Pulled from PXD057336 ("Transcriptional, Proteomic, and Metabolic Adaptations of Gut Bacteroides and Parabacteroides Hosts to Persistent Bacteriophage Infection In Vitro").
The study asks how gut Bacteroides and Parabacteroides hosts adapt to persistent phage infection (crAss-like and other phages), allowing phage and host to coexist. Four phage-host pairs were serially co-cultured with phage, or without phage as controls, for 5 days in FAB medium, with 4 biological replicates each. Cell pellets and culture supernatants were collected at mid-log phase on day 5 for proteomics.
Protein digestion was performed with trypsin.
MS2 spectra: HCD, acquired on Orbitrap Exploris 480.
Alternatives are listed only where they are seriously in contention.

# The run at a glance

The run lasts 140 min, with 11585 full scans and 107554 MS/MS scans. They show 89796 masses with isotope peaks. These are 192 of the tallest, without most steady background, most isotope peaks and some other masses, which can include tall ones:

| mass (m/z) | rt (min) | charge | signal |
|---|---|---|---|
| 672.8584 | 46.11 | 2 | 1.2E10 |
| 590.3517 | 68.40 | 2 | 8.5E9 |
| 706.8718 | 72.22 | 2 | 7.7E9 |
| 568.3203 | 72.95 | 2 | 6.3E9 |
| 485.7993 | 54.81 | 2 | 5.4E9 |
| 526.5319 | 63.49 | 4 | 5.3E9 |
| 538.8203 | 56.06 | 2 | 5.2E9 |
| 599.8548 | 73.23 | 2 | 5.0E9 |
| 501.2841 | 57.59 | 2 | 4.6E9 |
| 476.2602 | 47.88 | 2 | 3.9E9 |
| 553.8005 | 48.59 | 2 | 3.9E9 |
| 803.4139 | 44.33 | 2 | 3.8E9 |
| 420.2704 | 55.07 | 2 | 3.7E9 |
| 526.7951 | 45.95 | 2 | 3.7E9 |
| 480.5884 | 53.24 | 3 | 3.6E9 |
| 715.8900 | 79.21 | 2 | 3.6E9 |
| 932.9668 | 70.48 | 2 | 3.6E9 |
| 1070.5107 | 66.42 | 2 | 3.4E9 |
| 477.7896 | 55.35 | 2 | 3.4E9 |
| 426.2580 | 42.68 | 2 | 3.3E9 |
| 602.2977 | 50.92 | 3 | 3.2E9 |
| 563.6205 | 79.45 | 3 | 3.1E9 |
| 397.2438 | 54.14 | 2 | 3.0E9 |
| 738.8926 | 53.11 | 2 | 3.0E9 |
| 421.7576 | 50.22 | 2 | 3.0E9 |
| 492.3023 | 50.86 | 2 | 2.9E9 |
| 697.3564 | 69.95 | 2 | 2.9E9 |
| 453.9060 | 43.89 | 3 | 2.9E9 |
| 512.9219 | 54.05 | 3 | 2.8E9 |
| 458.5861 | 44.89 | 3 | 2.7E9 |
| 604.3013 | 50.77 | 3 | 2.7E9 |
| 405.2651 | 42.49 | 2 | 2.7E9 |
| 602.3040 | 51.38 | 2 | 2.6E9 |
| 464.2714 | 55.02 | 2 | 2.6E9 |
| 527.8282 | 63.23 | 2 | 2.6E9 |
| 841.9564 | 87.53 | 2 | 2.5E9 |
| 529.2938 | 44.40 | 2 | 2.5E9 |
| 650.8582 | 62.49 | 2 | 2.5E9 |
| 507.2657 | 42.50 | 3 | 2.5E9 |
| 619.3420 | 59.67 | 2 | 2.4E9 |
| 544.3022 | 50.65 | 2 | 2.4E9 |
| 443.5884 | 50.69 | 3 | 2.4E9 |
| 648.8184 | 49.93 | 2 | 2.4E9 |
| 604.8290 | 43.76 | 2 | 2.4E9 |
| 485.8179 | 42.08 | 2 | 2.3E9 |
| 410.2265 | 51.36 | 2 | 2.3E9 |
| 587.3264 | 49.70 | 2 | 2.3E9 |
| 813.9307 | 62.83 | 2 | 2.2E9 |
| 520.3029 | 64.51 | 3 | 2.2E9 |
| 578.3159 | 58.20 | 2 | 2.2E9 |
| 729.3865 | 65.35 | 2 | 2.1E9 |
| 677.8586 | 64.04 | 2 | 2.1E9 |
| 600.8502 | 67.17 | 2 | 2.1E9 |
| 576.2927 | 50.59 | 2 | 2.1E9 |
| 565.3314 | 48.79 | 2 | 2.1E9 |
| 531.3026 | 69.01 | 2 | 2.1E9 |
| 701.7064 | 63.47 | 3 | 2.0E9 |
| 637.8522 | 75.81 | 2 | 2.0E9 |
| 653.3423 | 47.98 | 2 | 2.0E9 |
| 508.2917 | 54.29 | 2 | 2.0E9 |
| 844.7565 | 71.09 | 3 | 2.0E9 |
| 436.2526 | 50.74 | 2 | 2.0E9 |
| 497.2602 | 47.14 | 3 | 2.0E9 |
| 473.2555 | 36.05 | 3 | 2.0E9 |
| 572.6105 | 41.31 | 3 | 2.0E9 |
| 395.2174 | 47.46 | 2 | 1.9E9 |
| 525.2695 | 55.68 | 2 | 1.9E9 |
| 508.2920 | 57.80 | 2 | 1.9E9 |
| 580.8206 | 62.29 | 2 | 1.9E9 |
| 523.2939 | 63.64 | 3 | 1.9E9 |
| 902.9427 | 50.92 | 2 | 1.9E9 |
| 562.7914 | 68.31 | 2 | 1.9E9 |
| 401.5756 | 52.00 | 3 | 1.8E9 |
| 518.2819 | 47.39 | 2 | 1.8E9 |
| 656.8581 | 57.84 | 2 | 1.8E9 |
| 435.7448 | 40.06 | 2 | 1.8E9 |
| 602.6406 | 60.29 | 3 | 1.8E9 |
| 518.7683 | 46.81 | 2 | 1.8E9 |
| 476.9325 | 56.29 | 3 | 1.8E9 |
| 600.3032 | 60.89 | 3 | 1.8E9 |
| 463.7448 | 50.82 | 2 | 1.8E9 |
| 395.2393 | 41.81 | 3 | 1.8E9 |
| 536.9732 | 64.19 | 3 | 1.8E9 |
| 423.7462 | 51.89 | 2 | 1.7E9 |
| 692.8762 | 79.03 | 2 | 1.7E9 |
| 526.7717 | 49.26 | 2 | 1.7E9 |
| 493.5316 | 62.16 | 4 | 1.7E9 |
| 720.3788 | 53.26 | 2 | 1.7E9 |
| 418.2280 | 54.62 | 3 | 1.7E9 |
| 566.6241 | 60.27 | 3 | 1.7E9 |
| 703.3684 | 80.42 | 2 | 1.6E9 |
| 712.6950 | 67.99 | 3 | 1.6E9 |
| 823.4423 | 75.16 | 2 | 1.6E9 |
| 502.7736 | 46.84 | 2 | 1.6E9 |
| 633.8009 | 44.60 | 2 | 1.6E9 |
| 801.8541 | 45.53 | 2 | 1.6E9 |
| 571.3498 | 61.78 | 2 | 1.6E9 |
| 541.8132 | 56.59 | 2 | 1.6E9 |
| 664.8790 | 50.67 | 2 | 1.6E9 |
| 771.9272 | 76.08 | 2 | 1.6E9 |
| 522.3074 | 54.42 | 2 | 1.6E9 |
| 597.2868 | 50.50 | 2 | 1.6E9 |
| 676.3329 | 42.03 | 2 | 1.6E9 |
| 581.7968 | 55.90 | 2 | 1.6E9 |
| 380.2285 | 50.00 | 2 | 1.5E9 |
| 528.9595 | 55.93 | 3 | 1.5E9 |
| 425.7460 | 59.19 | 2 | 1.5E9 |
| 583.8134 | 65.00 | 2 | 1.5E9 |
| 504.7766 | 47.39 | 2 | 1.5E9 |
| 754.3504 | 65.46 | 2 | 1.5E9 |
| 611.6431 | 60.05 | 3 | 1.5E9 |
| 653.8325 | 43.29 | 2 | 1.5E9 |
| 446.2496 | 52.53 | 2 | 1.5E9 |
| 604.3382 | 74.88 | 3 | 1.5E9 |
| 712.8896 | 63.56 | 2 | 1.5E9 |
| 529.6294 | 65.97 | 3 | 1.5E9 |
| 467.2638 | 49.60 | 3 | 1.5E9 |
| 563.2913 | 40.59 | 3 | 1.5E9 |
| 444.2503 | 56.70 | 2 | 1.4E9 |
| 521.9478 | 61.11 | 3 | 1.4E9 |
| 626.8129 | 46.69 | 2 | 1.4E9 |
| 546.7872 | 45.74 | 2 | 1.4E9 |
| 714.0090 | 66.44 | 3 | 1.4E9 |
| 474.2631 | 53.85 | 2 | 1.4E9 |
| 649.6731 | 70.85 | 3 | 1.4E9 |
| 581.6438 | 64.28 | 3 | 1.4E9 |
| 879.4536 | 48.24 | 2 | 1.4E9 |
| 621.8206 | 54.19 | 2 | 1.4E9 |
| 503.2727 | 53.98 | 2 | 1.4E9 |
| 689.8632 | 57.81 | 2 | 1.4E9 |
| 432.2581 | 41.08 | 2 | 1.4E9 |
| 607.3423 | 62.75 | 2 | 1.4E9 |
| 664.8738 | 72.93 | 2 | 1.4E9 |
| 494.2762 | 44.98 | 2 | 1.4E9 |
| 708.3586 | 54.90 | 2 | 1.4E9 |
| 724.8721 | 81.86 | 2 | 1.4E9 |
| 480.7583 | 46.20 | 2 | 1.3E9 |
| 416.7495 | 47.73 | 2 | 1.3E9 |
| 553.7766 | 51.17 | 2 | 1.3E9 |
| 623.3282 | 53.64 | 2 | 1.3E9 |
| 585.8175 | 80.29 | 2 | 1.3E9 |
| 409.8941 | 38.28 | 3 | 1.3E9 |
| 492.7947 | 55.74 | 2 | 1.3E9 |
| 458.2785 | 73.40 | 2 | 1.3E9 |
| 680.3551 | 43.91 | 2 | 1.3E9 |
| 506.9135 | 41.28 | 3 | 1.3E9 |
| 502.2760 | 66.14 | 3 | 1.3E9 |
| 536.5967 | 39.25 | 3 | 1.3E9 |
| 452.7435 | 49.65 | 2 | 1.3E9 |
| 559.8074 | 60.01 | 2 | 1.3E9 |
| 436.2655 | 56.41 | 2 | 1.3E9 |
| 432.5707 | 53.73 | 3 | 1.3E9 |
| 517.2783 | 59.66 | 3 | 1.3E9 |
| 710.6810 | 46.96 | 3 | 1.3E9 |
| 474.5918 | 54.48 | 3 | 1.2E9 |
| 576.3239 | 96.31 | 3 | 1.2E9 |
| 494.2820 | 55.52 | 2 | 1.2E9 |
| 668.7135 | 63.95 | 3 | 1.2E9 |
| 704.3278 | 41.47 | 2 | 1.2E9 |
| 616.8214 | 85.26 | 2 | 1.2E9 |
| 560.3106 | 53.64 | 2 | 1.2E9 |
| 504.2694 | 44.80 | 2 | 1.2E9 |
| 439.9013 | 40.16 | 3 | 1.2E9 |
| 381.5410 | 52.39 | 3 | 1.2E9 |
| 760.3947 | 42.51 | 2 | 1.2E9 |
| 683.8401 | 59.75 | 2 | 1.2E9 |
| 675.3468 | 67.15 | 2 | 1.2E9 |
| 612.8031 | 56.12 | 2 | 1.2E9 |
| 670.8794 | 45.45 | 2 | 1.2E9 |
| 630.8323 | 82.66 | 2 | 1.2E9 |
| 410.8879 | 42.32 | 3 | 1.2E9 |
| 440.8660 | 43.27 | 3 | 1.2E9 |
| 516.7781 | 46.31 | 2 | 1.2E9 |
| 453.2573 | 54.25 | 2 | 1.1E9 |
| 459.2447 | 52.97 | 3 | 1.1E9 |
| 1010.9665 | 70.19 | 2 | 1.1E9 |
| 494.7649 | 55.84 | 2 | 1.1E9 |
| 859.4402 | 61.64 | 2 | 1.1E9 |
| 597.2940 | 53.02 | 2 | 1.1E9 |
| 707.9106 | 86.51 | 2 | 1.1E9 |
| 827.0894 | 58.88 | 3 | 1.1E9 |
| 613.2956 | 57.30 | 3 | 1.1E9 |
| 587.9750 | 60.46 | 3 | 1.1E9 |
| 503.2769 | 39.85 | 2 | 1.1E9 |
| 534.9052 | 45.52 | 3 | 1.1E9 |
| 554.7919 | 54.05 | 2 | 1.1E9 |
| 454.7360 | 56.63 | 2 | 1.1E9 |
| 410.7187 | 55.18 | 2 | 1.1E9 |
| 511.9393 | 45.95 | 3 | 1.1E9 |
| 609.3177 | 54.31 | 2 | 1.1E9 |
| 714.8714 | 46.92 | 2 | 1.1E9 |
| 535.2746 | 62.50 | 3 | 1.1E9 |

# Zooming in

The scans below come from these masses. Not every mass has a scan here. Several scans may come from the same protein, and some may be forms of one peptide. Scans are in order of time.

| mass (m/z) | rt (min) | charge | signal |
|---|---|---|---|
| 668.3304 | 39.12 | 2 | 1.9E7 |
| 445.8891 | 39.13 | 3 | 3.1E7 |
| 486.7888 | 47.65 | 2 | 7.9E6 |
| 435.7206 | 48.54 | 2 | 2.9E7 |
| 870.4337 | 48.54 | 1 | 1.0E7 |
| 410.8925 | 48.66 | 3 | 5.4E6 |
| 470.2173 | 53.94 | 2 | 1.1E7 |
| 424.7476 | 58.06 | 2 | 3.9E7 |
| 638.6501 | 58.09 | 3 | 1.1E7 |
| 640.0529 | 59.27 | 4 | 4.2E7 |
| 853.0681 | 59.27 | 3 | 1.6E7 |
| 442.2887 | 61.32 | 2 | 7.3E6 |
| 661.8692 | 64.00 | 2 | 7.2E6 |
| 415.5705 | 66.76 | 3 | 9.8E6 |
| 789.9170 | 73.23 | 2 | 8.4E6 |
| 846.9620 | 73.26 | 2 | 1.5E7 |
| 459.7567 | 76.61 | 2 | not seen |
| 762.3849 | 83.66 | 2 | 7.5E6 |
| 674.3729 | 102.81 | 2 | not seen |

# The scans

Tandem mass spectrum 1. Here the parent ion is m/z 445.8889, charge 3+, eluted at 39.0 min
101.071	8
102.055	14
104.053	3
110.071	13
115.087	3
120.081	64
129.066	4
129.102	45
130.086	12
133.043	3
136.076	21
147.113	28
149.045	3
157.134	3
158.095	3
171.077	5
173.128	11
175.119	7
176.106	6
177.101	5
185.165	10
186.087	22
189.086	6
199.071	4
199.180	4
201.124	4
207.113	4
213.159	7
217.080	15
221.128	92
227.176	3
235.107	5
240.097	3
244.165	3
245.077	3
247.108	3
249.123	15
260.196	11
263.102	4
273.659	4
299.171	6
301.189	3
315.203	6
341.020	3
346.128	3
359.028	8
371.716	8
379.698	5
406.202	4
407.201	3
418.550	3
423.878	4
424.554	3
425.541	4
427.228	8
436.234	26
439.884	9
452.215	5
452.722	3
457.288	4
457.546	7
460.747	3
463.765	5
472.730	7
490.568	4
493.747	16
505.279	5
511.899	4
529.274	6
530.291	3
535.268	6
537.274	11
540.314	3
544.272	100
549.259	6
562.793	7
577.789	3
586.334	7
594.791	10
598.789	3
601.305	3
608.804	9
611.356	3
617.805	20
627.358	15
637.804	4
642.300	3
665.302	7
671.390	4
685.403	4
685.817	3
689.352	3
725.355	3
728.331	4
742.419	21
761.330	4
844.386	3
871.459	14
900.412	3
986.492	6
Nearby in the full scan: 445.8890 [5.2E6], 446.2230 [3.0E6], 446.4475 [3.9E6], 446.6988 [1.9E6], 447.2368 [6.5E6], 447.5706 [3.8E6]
Call: TFTDEGVERGPK
Reliability: confident
Competing matches: none
From: DUF3078 domain-containing protein (BILFYP9_04055, A0A6N2X0L5, Bacteroides intestinalis)
Fragment assignments:
* 147.113 = y1
* 244.165 = y2
* 301.189 = y3
* 457.288 = y4
* 586.334 = y5
* 685.403 = y6
* 742.419 = y7
* 371.716 = y7²⁺
* 871.459 = y8
* 436.234 = y8²⁺
* 986.492 = y9
* 493.747 = y9²⁺
* 544.272 = y10²⁺
* 617.805 = y11²⁺
* 249.123 = b2
* 129.102 = y1-H2O
* 130.086 = y1-NH3
* 427.228 = y8-H2O²⁺
* 535.268 = y10-H2O²⁺
* 608.804 = y11-H2O²⁺
* 221.128 = a2
* 439.884 = p-H2O³⁺
* 189.086 = internal-TD-CO
* 199.071 = internal-TD-H2O
* 217.080 = internal-TD
* 245.077 = internal-DE
* 102.055 = imm(E)
* 120.081 = imm(F)

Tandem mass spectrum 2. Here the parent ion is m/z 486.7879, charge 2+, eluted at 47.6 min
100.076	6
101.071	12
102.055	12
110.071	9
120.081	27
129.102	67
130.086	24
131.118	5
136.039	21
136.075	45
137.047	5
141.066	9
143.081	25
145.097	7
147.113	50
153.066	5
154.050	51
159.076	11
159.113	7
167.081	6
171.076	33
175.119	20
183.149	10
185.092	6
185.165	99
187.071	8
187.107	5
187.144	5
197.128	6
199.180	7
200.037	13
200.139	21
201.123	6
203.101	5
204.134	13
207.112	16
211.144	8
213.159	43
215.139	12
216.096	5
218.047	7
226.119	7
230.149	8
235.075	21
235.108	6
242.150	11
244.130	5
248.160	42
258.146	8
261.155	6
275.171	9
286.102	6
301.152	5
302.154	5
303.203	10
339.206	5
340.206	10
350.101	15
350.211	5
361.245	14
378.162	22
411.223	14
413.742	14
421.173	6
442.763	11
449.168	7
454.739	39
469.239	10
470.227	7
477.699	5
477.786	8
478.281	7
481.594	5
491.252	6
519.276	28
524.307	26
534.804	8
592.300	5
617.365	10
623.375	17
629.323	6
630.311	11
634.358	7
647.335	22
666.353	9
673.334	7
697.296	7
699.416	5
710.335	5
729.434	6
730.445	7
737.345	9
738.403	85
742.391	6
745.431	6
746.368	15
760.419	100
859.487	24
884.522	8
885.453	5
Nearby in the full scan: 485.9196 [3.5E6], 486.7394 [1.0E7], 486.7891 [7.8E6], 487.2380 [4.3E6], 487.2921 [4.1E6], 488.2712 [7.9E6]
Call: IVLQSEVGK
Reliability: confident
Competing matches: none
From: histidine kinase (todS_13, A0A6N2VLZ1, Bacteroides intestinalis)
Fragment assignments:
* 147.113 = y1
* 204.134 = y2
* 303.203 = y3
* 519.276 = y5
* 647.335 = y6
* 760.419 = y7
* 859.487 = y8
* 213.159 = b2
* 129.102 = y1-H2O
* 130.086 = y1-NH3
* 187.107 = y2-NH3
* 629.323 = y6-H2O
* 630.311 = y6-NH3
* 524.307 = b5-NH3
* 185.165 = a2
* 477.786 = p-H2O²⁺
* 478.281 = p-NH3²⁺
* 101.071 = imm(Q)
* 102.055 = imm(E)
Probably mixed in: SM[+15.9949]DVYITK, 2+, precursor 486.74. Ions: b2 235.075, y2 248.160, b3 350.101, y3 361.245, b4 449.168, y5 623.375, y6 738.403

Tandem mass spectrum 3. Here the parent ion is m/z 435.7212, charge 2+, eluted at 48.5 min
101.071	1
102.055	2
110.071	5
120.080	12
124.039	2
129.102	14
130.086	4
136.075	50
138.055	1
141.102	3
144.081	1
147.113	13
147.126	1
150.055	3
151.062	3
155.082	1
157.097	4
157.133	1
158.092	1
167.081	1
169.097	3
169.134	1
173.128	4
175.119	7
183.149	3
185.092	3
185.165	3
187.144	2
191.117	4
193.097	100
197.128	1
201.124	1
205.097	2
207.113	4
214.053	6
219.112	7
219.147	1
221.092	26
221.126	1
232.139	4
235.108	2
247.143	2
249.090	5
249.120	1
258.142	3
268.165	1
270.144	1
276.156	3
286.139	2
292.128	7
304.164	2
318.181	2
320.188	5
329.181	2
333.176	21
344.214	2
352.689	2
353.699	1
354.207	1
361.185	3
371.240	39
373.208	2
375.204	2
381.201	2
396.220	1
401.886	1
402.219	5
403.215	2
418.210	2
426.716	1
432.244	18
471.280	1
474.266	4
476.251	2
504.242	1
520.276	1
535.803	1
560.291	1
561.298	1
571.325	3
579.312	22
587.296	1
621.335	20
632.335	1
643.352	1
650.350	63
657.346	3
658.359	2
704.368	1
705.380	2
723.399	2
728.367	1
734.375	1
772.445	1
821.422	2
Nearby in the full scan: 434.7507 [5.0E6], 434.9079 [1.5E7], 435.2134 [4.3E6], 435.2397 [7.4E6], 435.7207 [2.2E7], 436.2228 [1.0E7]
Call: GYAFVGEK
Reliability: confident
Competing matches: none
From: Multifunctional fusion protein (lpxC, A0A412PAC7, Bacteroides intestinalis)
Fragment assignments:
* 147.113 = y1
* 276.156 = y2
* 333.176 = y3
* 432.244 = y4
* 579.312 = y5
* 650.350 = y6
* 221.092 = b2
* 292.128 = b3
* 129.102 = y1-H2O
* 130.086 = y1-NH3
* 258.142 = y2-H2O
* 561.298 = y5-H2O
* 632.335 = y6-H2O
* 193.097 = a2
* 426.716 = p-H2O²⁺
* 157.097 = internal-VG
* 191.117 = internal-AF-CO
* 207.113 = internal-YA-CO
* 219.112 = internal-AF
* 219.147 = internal-FV-CO
* 235.108 = internal-YA
* 247.143 = internal-FV
* 286.139 = internal-VGE
* 304.164 = internal-FVG
* 318.181 = internal-AFV
* 375.204 = internal-AFVG
* 102.055 = imm(E)
* 120.080 = imm(F)
* 136.075 = imm(Y)

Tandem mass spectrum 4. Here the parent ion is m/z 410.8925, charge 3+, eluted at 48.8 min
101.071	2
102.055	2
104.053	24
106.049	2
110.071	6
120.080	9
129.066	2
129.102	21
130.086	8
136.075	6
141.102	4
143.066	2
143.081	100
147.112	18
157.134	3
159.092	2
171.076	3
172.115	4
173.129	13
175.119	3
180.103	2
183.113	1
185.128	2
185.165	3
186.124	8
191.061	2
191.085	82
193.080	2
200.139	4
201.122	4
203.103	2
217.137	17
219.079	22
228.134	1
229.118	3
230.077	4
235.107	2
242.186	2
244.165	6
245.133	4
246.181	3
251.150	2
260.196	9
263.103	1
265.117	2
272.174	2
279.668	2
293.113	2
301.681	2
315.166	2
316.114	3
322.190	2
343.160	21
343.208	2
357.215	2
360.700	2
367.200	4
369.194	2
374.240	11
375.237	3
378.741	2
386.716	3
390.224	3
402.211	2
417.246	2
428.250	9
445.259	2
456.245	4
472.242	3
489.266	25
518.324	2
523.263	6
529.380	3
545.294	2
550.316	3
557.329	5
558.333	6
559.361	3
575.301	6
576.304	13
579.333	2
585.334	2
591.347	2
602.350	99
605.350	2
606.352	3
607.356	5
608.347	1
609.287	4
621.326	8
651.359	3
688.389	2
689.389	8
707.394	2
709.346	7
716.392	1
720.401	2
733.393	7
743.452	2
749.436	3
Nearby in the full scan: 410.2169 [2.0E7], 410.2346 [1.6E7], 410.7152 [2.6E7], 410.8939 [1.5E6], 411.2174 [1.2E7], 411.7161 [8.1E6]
Call: KLNSEGIDLNK
Reliability: tentative
Competing matches: none
From: Phage tail tape measure protein (PO127_07590, A0AAP3WDT0, Bacteroides thetaiotaomicron), if the peptide is right
Fragment assignments:
* 147.112 = y1
* 374.240 = y3
* 489.266 = y4
* 602.350 = y5
* 301.681 = y5²⁺
* 242.186 = b2
* 315.166 = b6²⁺
* 129.102 = y1-H2O
* 130.086 = y1-NH3
* 357.215 = y3-NH3
* 472.242 = y4-NH3
* 343.160 = internal-DLN
* 456.245 = internal-IDLN
* 102.055 = imm(E)

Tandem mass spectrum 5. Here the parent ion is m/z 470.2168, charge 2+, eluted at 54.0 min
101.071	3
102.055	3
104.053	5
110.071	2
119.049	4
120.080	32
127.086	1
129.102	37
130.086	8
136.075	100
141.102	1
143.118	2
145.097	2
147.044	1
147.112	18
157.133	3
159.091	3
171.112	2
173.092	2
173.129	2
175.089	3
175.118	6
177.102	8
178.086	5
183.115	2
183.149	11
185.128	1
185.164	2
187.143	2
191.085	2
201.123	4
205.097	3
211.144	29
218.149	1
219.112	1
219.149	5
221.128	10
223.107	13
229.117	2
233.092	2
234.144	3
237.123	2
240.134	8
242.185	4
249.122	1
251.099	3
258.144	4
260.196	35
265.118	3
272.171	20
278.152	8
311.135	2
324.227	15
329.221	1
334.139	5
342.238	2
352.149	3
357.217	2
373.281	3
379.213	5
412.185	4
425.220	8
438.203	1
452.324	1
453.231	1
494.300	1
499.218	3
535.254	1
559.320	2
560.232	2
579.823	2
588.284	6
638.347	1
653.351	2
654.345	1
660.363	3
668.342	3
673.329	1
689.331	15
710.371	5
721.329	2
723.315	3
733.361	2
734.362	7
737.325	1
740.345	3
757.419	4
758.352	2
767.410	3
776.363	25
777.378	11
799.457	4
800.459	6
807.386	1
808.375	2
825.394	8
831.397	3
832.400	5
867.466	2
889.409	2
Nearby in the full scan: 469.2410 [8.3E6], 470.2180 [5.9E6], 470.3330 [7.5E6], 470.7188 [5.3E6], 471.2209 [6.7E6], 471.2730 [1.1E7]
Call: YSTYFMK
Reliability: confident
Competing matches: none
From: Multifunctional fusion protein (lpxC, A0A412PAC7, Bacteroides intestinalis)
Fragment assignments:
* 147.112 = y1
* 278.152 = y2
* 425.220 = y3
* 588.284 = y4
* 689.331 = y5
* 776.363 = y6
* 251.099 = b2
* 352.149 = b3
* 129.102 = y1-H2O
* 130.086 = y1-NH3
* 758.352 = y6-H2O
* 233.092 = b2-H2O
* 334.139 = b3-H2O
* 223.107 = a2
* 412.185 = internal-TYF
* 499.218 = internal-STYF
* 104.053 = imm(M)
* 120.080 = imm(F)
* 136.075 = imm(Y)

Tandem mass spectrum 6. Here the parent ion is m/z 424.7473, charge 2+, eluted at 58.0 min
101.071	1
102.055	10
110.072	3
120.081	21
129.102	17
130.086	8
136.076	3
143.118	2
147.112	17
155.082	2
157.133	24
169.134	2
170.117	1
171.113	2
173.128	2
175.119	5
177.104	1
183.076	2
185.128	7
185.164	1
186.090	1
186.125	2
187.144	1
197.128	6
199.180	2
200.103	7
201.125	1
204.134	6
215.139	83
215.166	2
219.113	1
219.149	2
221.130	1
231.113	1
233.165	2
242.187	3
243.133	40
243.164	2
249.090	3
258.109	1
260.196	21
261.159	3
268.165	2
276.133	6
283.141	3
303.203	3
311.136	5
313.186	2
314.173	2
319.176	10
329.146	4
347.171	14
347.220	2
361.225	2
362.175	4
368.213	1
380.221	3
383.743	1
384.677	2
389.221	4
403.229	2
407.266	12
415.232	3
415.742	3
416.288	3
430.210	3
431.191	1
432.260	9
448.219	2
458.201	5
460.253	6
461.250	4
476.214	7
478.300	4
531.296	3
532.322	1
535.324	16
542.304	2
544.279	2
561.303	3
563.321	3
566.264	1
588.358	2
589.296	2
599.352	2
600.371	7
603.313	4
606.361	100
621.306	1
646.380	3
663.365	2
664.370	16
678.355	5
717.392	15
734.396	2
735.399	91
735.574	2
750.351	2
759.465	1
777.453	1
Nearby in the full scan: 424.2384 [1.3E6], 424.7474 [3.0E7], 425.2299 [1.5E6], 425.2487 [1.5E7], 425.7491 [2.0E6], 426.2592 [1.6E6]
Call: IEAGAFLK
Reliability: confident
Competing matches: none
From: DUF3078 domain-containing protein (BILFYP9_04055, A0A6N2X0L5, Bacteroides intestinalis)
Fragment assignments:
* 147.112 = y1
* 260.196 = y2
* 407.266 = y3
* 478.300 = y4
* 535.324 = y5
* 268.165 = y5²⁺
* 606.361 = y6
* 735.399 = y7
* 243.133 = b2
* 314.173 = b3
* 589.296 = b6
* 129.102 = y1-H2O
* 130.086 = y1-NH3
* 242.187 = y2-H2O
* 717.392 = y7-H2O
* 215.139 = a2
* 561.303 = a6
* 415.742 = p-H2O²⁺
* 200.103 = internal-AGA
* 219.113 = internal-AF
* 233.165 = internal-FL-CO
* 258.109 = internal-EAG
* 261.159 = internal-FL
* 276.133 = internal-GAF
* 329.146 = internal-EAGA
* 347.171 = internal-AGAF
* 389.221 = internal-GAFL
* 102.055 = imm(E)
* 120.081 = imm(F)
Probably mixed in: ALTM[+15.9949]LVGK, 2+, precursor 424.75. Ions: b2 185.128, y2 204.134, y3 303.203, y4 416.288, y5 563.321, y6 664.370, y7 777.453

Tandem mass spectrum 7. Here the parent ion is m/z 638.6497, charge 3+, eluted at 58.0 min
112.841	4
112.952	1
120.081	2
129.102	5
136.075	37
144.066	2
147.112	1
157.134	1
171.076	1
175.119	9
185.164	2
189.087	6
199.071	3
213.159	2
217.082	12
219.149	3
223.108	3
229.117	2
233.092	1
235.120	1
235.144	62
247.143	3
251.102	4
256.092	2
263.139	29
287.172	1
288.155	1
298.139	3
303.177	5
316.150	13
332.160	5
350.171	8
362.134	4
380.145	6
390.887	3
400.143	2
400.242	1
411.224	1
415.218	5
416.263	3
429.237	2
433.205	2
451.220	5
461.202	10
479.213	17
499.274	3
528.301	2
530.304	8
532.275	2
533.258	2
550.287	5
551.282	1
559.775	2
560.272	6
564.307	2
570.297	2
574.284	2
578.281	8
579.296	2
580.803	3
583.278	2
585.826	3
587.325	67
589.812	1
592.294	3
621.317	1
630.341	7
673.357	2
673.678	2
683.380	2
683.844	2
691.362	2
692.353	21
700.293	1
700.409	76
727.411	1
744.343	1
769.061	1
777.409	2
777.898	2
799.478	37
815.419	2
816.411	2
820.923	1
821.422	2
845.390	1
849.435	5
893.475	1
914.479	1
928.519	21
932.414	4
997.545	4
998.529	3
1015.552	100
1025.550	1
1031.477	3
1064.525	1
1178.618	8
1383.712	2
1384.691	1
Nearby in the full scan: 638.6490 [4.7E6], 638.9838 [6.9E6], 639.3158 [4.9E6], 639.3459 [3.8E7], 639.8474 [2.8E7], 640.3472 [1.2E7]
Call: DTGSGIPEDKVNHIFER
Reliability: fairly confident
Competing matches: none
From: histidine kinase (EAJ06_00750, A0A4Q5HIW6, Bacteroides intestinalis)
Fragment assignments:
* 175.119 = y1
* 564.307 = y4
* 815.419 = y6
* 914.479 = y7
* 1383.712 = y11
* 692.353 = y11²⁺
* 777.409 = y13²⁺
* 820.923 = y14²⁺
* 849.435 = y15²⁺
* 217.082 = b2
* 1025.550 = y8-NH3
* 570.297 = y9-H2O²⁺
* 683.844 = y11-NH3²⁺
* 199.071 = b2-H2O
* 256.092 = b3-H2O
* 400.143 = b5-H2O
* 189.087 = a2
* 120.081 = imm(F)
* 821.422 = y14²⁺ 13C
Probably mixed in: VYSEVIGNIQR, 2+, precursor 639.35. Ions: b2 263.139, y2 303.177, b3 350.171, y3 416.263, b4 479.213, y4 530.304, b5 578.281, y5 587.325, b6 691.362, y6 700.409, y7 799.478, y8 928.519, y9 1015.552, y10 1178.618

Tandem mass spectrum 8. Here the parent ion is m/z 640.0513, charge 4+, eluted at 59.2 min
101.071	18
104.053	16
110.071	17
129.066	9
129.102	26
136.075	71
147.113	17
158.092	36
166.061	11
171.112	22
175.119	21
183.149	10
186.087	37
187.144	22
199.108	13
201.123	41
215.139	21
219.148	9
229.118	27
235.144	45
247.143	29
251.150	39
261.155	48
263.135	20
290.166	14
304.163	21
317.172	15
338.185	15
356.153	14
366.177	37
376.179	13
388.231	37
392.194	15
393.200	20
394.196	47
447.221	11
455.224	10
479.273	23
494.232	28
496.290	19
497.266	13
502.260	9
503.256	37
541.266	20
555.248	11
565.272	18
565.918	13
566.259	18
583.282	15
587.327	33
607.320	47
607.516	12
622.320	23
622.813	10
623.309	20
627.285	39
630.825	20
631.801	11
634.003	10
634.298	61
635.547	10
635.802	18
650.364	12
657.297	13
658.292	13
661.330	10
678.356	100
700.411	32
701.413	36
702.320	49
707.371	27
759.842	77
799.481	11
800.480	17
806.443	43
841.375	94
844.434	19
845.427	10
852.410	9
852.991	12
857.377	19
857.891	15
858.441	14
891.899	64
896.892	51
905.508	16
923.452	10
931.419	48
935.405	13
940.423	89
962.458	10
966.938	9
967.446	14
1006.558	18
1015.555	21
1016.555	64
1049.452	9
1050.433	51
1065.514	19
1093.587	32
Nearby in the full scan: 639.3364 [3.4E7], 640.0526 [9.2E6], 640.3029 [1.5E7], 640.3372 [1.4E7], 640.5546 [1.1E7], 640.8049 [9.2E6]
Call: LHDIQAPTYDC[+57.0215]NREPIMDVNR
Reliability: confident
Competing matches: none
From: Multifunctional fusion protein (lpxC, A0A412PAC7, Bacteroides intestinalis)
Fragment assignments:
* 175.119 = y1
* 388.231 = y3
* 503.256 = y4
* 634.298 = y5
* 844.434 = y7
* 622.320 = y10²⁺
* 759.842 = y12²⁺
* 841.375 = y13²⁺
* 891.899 = y14²⁺
* 940.423 = y15²⁺
* 627.285 = y15³⁺
* 251.150 = b2
* 366.177 = b3
* 607.320 = b5
* 304.163 = b5²⁺
* 678.356 = b6
* 857.377 = b14²⁺
* 962.458 = b16²⁺
* 158.092 = y1-NH3
* 931.419 = y15-H2O²⁺
* 966.938 = y16-H2O²⁺
* 661.330 = b6-NH3
* 858.441 = b8-H2O
* 338.185 = a3
* 650.364 = a6
* 635.547 = p-H2O⁴⁺
* 635.802 = p-NH3⁴⁺
* 171.112 = internal-PT-CO
* 199.108 = internal-PT
* 201.123 = internal-DI-CO
* 229.118 = internal-DI
* 494.232 = internal-HDIQ
* 496.290 = internal-REPI
* 101.071 = imm(Q)
* 104.053 = imm(M)
* 110.071 = imm(H)
* 136.075 = imm(Y)
* 967.446 = y16-H2O²⁺ 13C
Probably mixed in: VYSEVIGNIQR, 2+, precursor 639.35. Ions: y5 587.327, y6 700.411, y7 799.481, y9 1015.555

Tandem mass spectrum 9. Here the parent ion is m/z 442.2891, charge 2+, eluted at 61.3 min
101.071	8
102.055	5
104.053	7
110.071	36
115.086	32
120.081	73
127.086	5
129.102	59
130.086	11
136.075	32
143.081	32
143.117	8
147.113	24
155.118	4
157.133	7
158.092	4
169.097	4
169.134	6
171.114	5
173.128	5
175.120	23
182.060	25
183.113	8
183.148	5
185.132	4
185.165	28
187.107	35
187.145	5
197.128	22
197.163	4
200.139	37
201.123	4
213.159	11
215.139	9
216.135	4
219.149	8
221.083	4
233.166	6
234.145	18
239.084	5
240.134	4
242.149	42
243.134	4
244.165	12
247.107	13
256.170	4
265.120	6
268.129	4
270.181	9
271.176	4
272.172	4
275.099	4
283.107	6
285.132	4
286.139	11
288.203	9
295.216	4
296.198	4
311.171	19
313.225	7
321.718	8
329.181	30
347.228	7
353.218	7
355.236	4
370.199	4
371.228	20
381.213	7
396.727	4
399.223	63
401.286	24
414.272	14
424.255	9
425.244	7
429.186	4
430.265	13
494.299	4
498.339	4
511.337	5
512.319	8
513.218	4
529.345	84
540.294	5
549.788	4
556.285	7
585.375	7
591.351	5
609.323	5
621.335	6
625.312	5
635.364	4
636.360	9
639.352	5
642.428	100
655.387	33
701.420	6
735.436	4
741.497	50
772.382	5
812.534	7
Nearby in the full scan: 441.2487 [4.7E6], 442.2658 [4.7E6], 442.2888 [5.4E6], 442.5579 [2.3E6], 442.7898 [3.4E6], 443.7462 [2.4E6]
Call: AAVIQIIR
Reliability: confident
Competing matches: none
From: histidine kinase (EAJ06_00750, A0A4Q5HIW6, Bacteroides intestinalis)
Fragment assignments:
* 175.120 = y1
* 288.203 = y2
* 401.286 = y3
* 529.345 = y4
* 642.428 = y5
* 321.718 = y5²⁺
* 741.497 = y6
* 812.534 = y7
* 143.081 = b2
* 242.149 = b3
* 355.236 = b4
* 158.092 = y1-NH3
* 271.176 = y2-NH3
* 511.337 = y4-H2O
* 512.319 = y4-NH3
* 115.086 = a2
* 101.071 = imm(Q)

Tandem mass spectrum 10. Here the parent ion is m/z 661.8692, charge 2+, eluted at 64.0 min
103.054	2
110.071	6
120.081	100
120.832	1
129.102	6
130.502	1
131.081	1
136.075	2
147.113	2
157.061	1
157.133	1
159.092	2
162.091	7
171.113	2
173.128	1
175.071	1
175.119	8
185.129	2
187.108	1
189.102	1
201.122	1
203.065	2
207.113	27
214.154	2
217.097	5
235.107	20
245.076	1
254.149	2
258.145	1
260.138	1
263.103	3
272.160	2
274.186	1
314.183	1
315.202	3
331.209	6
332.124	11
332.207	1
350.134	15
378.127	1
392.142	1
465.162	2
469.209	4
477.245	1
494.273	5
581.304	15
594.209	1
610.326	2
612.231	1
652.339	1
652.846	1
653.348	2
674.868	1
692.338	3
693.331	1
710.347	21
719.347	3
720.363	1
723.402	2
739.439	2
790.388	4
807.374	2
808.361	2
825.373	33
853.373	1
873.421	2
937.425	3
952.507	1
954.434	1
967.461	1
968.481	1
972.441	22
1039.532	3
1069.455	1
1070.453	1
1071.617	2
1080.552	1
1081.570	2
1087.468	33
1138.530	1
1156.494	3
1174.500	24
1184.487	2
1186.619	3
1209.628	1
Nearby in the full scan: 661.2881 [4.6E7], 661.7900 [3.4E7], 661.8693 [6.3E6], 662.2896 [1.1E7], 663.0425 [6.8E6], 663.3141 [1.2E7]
Call: IGLSTQLGYAATK
Reliability: fairly confident
Competing matches: none
From: DUF3078 domain-containing protein (BILFYP9_04055, A0A6N2X0L5, Bacteroides intestinalis)
Fragment assignments:
* 147.113 = y1
* 610.326 = y6
* 723.402 = y7
* 952.507 = y9
* 1039.532 = y10
* 1209.628 = y12
* 171.113 = b2
* 129.102 = y1-H2O
* 653.348 = p-NH3²⁺
* 136.075 = imm(Y)
Probably mixed in: FSDFDESYGVR, 2+, precursor 661.29. Ions: y1 175.119, b2 235.107, y2 274.186, y3 331.209, b3 350.134, y4 494.273, y5 581.304, b5 612.231, y6 710.347, y7 825.373, y8 972.441, y9 1087.468, y10 1174.500

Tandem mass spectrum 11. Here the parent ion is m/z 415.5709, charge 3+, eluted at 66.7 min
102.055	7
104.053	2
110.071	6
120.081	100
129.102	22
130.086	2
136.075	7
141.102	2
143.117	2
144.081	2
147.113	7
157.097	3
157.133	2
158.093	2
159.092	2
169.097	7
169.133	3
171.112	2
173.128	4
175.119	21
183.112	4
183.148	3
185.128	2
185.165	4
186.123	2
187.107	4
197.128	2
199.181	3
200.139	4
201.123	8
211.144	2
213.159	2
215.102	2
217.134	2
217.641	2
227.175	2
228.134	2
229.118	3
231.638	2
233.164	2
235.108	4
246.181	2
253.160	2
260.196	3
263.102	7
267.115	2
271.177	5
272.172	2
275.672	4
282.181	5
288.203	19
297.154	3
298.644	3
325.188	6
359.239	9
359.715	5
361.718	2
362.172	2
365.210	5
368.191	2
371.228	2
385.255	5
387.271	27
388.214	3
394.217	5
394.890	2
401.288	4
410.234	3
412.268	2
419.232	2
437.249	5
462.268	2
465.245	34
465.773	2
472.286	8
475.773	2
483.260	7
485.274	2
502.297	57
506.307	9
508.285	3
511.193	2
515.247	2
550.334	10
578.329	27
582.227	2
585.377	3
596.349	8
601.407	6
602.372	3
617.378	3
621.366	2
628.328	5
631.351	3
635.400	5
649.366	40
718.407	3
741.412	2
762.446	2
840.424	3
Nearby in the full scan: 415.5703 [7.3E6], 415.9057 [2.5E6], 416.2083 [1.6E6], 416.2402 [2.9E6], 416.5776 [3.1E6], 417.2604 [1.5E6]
Call: EGKPAIFDVIR
Reliability: confident
Competing matches: none
From: Type I restriction enzyme R protein N-terminal domain-containing protein (BILFYP9_02989, A0A6N2W0C4, Bacteroides intestinalis)
Fragment assignments:
* 175.119 = y1
* 288.203 = y2
* 387.271 = y3
* 502.297 = y4
* 649.366 = y5
* 325.188 = y5²⁺
* 762.446 = y6
* 465.773 = y8²⁺
* 483.260 = b5
* 158.093 = y1-NH3
* 271.177 = y2-NH3
* 485.274 = y4-NH3
* 631.351 = y5-H2O
* 297.154 = b3-H2O
* 465.245 = b5-H2O
* 578.329 = b6-H2O
* 840.424 = b8-H2O
* 102.055 = a1
* 141.102 = internal-PA-CO
* 157.133 = internal-AI-CO
* 169.097 = internal-PA
* 185.128 = internal-AI
* 185.165 = internal-VI-CO
* 186.123 = internal-GK
* 187.107 = internal-DV-CO
* 213.159 = internal-VI
* 215.102 = internal-DV
* 235.108 = internal-FD-CO
* 263.102 = internal-FD
* 282.181 = internal-PAI
* 362.172 = internal-FDV
* 120.081 = imm(F)
Probably mixed in: IKEAADLFALR, 3+, precursor 416.24. Ions: y3 359.239, b3 371.228, y4 506.307, b6 628.328, b7 741.412

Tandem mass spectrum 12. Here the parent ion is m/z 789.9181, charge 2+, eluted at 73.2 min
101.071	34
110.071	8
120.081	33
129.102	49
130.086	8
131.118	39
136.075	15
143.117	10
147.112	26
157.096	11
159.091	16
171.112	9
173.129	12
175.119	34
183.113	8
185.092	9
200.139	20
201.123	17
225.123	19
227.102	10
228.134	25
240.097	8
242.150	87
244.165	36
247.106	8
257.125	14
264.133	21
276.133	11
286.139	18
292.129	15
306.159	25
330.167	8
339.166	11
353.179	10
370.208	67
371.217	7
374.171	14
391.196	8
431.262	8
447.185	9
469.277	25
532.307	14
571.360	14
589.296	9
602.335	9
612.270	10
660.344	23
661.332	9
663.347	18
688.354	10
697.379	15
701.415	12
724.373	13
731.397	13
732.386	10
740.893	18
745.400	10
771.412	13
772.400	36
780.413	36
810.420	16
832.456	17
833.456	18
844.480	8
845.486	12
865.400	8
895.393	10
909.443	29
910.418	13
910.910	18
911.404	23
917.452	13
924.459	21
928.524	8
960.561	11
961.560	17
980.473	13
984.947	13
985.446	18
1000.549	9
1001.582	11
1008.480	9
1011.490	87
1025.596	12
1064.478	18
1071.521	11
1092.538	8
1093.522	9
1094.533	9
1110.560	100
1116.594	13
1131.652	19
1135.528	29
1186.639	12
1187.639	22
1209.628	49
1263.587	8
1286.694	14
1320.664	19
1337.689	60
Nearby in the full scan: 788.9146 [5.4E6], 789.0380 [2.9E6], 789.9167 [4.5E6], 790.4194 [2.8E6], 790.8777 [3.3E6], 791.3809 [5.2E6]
Call: LQQVVSNFMTNAVK
Reliability: confident
Competing matches: none
From: histidine kinase (EAJ06_00750, A0A4Q5HIW6, Bacteroides intestinalis)
Fragment assignments:
* 147.112 = y1
* 431.262 = y4
* 532.307 = y5
* 663.347 = y6
* 810.420 = y7
* 924.459 = y8
* 1011.490 = y9
* 1110.560 = y10
* 1209.628 = y11
* 1337.689 = y12
* 242.150 = b2
* 370.208 = b3
* 469.277 = b4
* 129.102 = y1-H2O
* 130.086 = y1-NH3
* 1320.664 = y12-NH3
* 660.344 = y12-H2O²⁺
* 724.373 = y13-H2O²⁺
* 225.123 = b2-NH3
* 353.179 = b3-NH3
* 101.071 = imm(Q)
* 120.081 = imm(F)
Probably mixed in: GIFQAM[+15.9949]EGC[+57.0215]PVTVR, 2+, precursor 790.88. Ions: b2 171.112, y1 175.119, y5 571.360, y8 917.452, y9 1064.478, y10 1135.528, y11 1263.587

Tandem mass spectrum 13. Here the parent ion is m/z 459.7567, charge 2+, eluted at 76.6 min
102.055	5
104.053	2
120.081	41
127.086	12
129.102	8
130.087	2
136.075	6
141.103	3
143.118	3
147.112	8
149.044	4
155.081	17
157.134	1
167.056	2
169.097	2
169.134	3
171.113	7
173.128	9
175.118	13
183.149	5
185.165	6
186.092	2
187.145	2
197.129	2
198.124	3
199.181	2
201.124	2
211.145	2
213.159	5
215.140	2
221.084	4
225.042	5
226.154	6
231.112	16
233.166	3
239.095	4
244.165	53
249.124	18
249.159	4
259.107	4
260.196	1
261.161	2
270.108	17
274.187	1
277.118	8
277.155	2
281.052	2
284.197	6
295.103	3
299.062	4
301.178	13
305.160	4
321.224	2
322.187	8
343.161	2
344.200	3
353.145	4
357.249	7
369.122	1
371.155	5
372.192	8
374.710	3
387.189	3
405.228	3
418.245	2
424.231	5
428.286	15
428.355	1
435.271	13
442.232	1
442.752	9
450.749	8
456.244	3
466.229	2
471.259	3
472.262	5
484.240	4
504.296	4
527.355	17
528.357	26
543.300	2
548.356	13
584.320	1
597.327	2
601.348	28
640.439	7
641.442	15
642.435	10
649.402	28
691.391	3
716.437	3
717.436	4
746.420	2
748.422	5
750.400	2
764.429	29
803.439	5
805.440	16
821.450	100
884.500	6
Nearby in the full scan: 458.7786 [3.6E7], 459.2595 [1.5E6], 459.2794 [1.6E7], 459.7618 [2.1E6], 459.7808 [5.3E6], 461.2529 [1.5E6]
Call: PGDTLIFR
Reliability: tentative
Competing matches: PGDTLLFR, doubtful; PGDTIIFR, doubtful
I/L variants: identical fragment masses.
From: Multifunctional fusion protein (lpxC, A0A412PAC7, Bacteroides intestinalis)
Fragment assignments (top candidate):
* 175.118 = y1
* 322.187 = y2
* 435.271 = y3
* 548.356 = y4
* 649.402 = y5
* 764.429 = y6
* 821.450 = y7
* 155.081 = b2
* 270.108 = b3
* 371.155 = b4
* 484.240 = b5
* 597.327 = b6
* 305.160 = y2-NH3
* 418.245 = y3-NH3
* 746.420 = y6-H2O
* 803.439 = y7-H2O
* 353.145 = b4-H2O
* 466.229 = b5-H2O
* 127.086 = a2
* 343.161 = a4
* 456.244 = a5
* 450.749 = p-H2O²⁺
* 187.145 = internal-TL-CO
* 197.129 = internal-TL-H2O
* 215.140 = internal-TL
* 233.166 = internal-IF-CO
* 261.161 = internal-IF
* 387.189 = internal-GDTL
* 120.081 = imm(F)

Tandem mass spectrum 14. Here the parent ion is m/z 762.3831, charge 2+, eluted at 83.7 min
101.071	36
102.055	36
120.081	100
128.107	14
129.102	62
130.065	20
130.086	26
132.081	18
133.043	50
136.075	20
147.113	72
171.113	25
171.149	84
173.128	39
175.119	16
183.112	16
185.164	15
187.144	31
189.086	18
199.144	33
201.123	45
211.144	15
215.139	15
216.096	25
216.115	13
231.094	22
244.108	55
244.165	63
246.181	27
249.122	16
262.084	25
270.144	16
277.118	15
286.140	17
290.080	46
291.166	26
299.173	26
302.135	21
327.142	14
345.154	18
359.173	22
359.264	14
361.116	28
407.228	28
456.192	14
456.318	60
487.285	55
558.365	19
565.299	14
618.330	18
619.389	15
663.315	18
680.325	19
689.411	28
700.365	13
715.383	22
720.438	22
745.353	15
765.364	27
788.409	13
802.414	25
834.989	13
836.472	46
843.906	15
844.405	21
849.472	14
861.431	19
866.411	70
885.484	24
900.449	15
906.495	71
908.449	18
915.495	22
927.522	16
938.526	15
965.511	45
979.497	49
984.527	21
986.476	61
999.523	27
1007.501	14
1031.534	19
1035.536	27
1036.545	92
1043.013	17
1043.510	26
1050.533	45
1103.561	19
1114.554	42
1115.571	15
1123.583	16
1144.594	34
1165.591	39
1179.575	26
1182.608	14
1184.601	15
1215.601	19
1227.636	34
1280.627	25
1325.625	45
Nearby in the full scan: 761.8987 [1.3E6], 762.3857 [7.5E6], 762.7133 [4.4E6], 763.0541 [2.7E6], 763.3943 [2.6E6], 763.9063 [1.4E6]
Call: VVC[+57.0215]EAEFMAQIVK
Reliability: confident
Competing matches: none
From: Multifunctional fusion protein (lpxC, A0A412PAC7, Bacteroides intestinalis)
Fragment assignments:
* 147.113 = y1
* 246.181 = y2
* 359.264 = y3
* 558.365 = y5
* 689.411 = y6
* 836.472 = y7
* 965.511 = y8
* 1036.545 = y9
* 1165.591 = y10
* 1325.625 = y11
* 663.315 = y11²⁺
* 199.144 = b2
* 359.173 = b3
* 129.102 = y1-H2O
* 130.086 = y1-NH3
* 171.149 = a2
* 361.116 = internal-C[+57.0215]EA
* 101.071 = imm(Q)
* 102.055 = imm(E)
* 120.081 = imm(F)
* 133.043 = imm(C(cam))
Probably mixed in: GWTEALTM[+15.9949]MPVGSK, 2+, precursor 762.36. Ions: b2 244.108, y3 291.166, b3 345.154, y5 487.285, y6 618.330, y7 765.364, y8 866.411, y9 979.497, y10 1050.533, y11 1179.575, y12 1280.627

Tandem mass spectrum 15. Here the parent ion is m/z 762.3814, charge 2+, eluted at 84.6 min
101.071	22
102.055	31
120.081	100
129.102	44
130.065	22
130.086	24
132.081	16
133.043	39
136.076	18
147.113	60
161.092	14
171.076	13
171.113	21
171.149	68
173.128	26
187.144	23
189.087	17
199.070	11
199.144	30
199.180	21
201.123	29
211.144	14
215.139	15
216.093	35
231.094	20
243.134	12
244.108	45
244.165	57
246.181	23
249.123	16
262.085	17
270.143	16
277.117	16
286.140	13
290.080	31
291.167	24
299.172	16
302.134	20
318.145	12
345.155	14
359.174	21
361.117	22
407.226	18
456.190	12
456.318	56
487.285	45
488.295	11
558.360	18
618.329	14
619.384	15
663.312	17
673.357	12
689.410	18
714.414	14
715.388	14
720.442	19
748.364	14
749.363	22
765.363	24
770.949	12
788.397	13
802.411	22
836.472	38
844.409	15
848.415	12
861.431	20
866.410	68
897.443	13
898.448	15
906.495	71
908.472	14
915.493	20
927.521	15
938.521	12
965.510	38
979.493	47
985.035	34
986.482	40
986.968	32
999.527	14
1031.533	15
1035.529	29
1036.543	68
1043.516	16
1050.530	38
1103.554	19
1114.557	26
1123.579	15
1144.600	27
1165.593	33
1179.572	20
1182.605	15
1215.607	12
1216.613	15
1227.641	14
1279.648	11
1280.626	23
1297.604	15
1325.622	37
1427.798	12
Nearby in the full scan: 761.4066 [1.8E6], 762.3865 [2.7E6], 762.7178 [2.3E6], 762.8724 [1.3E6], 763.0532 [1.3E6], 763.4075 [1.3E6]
The same precursor as scan 14. Shared peaks include scan 14's y2, y5, y7, y8, y9, y10, y11 and y11²⁺.
Call: VVC[+57.0215]EAEFMAQIVK
Reliability: confident
Competing matches: none
From: Multifunctional fusion protein (lpxC, A0A412PAC7, Bacteroides intestinalis)
Fragment assignments:
* 147.113 = y1
* 246.181 = y2
* 558.360 = y5
* 836.472 = y7
* 965.510 = y8
* 1036.543 = y9
* 1165.593 = y10
* 1325.622 = y11
* 663.312 = y11²⁺
* 199.144 = b2
* 359.174 = b3
* 129.102 = y1-H2O
* 130.086 = y1-NH3
* 171.149 = a2
* 361.117 = internal-C[+57.0215]EA
* 101.071 = imm(Q)
* 102.055 = imm(E)
* 120.081 = imm(F)
* 133.043 = imm(C(cam))
Probably mixed in: STVNTKETIEFEGETYPLVK, 3+, precursor 762.38. Ions: b2 189.087, y4 456.318, y5 619.384, b8 861.431, y8 906.495, y9 1035.529, b10 1103.554, y10 1182.605

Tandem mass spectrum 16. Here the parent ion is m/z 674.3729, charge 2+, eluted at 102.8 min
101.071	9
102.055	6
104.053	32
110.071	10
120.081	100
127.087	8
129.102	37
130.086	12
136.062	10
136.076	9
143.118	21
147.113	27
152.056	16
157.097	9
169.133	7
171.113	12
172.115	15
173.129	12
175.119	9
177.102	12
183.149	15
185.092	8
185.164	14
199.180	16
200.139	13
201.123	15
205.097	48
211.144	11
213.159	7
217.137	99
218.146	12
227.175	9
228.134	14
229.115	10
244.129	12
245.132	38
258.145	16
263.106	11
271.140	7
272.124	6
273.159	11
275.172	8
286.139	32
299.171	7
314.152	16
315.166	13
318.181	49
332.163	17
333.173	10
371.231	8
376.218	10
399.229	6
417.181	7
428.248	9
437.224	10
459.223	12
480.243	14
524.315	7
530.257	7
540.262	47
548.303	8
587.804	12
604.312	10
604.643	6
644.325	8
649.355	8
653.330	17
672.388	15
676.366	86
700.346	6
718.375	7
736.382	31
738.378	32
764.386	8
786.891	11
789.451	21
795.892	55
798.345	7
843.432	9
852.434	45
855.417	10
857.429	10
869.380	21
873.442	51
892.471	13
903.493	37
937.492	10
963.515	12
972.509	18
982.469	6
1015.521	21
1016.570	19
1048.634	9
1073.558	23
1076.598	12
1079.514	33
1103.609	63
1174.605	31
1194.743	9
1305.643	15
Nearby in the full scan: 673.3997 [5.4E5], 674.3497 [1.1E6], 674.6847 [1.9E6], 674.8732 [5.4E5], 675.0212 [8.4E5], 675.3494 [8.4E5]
Call: MLSLNLPVFDAK
Reliability: confident
Competing matches: none
From: Type I restriction enzyme R protein N-terminal domain-containing protein (BILFYP9_02989, A0A6N2W0C4, Bacteroides intestinalis)
Fragment assignments:
* 147.113 = y1
* 218.146 = y2
* 333.173 = y3
* 480.243 = y4
* 676.366 = y6
* 789.451 = y7
* 903.493 = y8
* 1016.570 = y9
* 1103.609 = y10
* 245.132 = b2
* 332.163 = b3
* 129.102 = y1-H2O
* 130.086 = y1-NH3
* 200.139 = y2-H2O
* 201.123 = y2-NH3
* 315.166 = y3-H2O
* 314.152 = b3-H2O
* 217.137 = a2
* 428.248 = internal-LSLN
* 459.223 = internal-PVFD
* 530.257 = internal-PVFDA
* 104.053 = imm(M)
* 120.081 = imm(F)
Probably mixed in: FGILDGLMTTVHSTTATQK, 3+, precursor 674.35. Ions: b2 205.097, y2 275.172, b3 318.181, y3 376.218, y5 548.303, y6 649.355, y7 736.382, y8 873.442, y9 972.509, y10 1073.558, y11 1174.605, y12 1305.643

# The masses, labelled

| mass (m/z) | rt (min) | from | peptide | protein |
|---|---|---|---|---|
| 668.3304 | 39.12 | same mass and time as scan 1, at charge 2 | TFTDEGVERGPK | DUF3078 domain-containing protein (A0A6N2X0L5) |
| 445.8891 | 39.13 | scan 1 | TFTDEGVERGPK | DUF3078 domain-containing protein (A0A6N2X0L5) |
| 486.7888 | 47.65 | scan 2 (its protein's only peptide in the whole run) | IVLQSEVGK | histidine kinase (A0A6N2VLZ1) (rests on one peptide) |
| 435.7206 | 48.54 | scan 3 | GYAFVGEK | lpxC |
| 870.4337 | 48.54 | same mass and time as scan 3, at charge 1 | GYAFVGEK | lpxC |
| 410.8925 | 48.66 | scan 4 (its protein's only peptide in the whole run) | KLNSEGIDLNK (only a guess) | Phage tail tape measure protein (A0AAP3WDT0), if the peptide is right (rests on one peptide) |
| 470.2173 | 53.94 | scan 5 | YSTYFMK | lpxC |
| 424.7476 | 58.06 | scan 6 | IEAGAFLK | DUF3078 domain-containing protein (A0A6N2X0L5) |
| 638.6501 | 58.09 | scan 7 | DTGSGIPEDKVNHIFER | histidine kinase (A0A4Q5HIW6) |
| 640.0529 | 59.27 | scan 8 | LHDIQAPTYDC[+57.0215]NREPIMDVNR | lpxC |
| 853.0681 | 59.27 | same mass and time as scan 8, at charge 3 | LHDIQAPTYDC[+57.0215]NREPIMDVNR | lpxC |
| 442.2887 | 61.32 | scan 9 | AAVIQIIR | histidine kinase (A0A4Q5HIW6) |
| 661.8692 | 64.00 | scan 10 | IGLSTQLGYAATK | DUF3078 domain-containing protein (A0A6N2X0L5) |
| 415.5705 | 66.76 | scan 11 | EGKPAIFDVIR | Type I restriction enzyme R protein N-terminal domain-containing protein (A0A6N2W0C4) |
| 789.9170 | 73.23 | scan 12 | LQQVVSNFMTNAVK | histidine kinase (A0A4Q5HIW6) |
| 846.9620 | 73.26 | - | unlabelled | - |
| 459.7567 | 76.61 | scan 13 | PGDTLIFR (I or L uncertain) | lpxC |
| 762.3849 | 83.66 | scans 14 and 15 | VVC[+57.0215]EAEFMAQIVK | lpxC |
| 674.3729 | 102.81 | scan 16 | MLSLNLPVFDAK | Type I restriction enzyme R protein N-terminal domain-containing protein (A0A6N2W0C4) |

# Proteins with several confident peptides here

- Scans 1, 6 and 10: 3 peptides of DUF3078 domain-containing protein (BILFYP9_04055, A0A6N2X0L5, Bacteroides intestinalis). These scans cover residues 101-113, 198-205 and 267-278 of its 293 residues.
- Scans 3, 5, 8, 13, 14 and 15: 5 peptides of Multifunctional fusion protein (lpxC, A0A412PAC7, Bacteroides intestinalis). These scans cover residues 303-323, 398-404, 416-423 and 439-459 of its 461 residues.
- Scans 7, 9 and 12: 3 peptides of histidine kinase (EAJ06_00750, A0A4Q5HIW6, Bacteroides intestinalis). These scans cover residues 290-297, 313-326 and 350-366 of its 431 residues.
- Scans 11 and 16: 2 peptides of Type I restriction enzyme R protein N-terminal domain-containing protein (BILFYP9_02989, A0A6N2W0C4, Bacteroides intestinalis). These scans cover residues 1-12 and 17-27 of its 149 residues.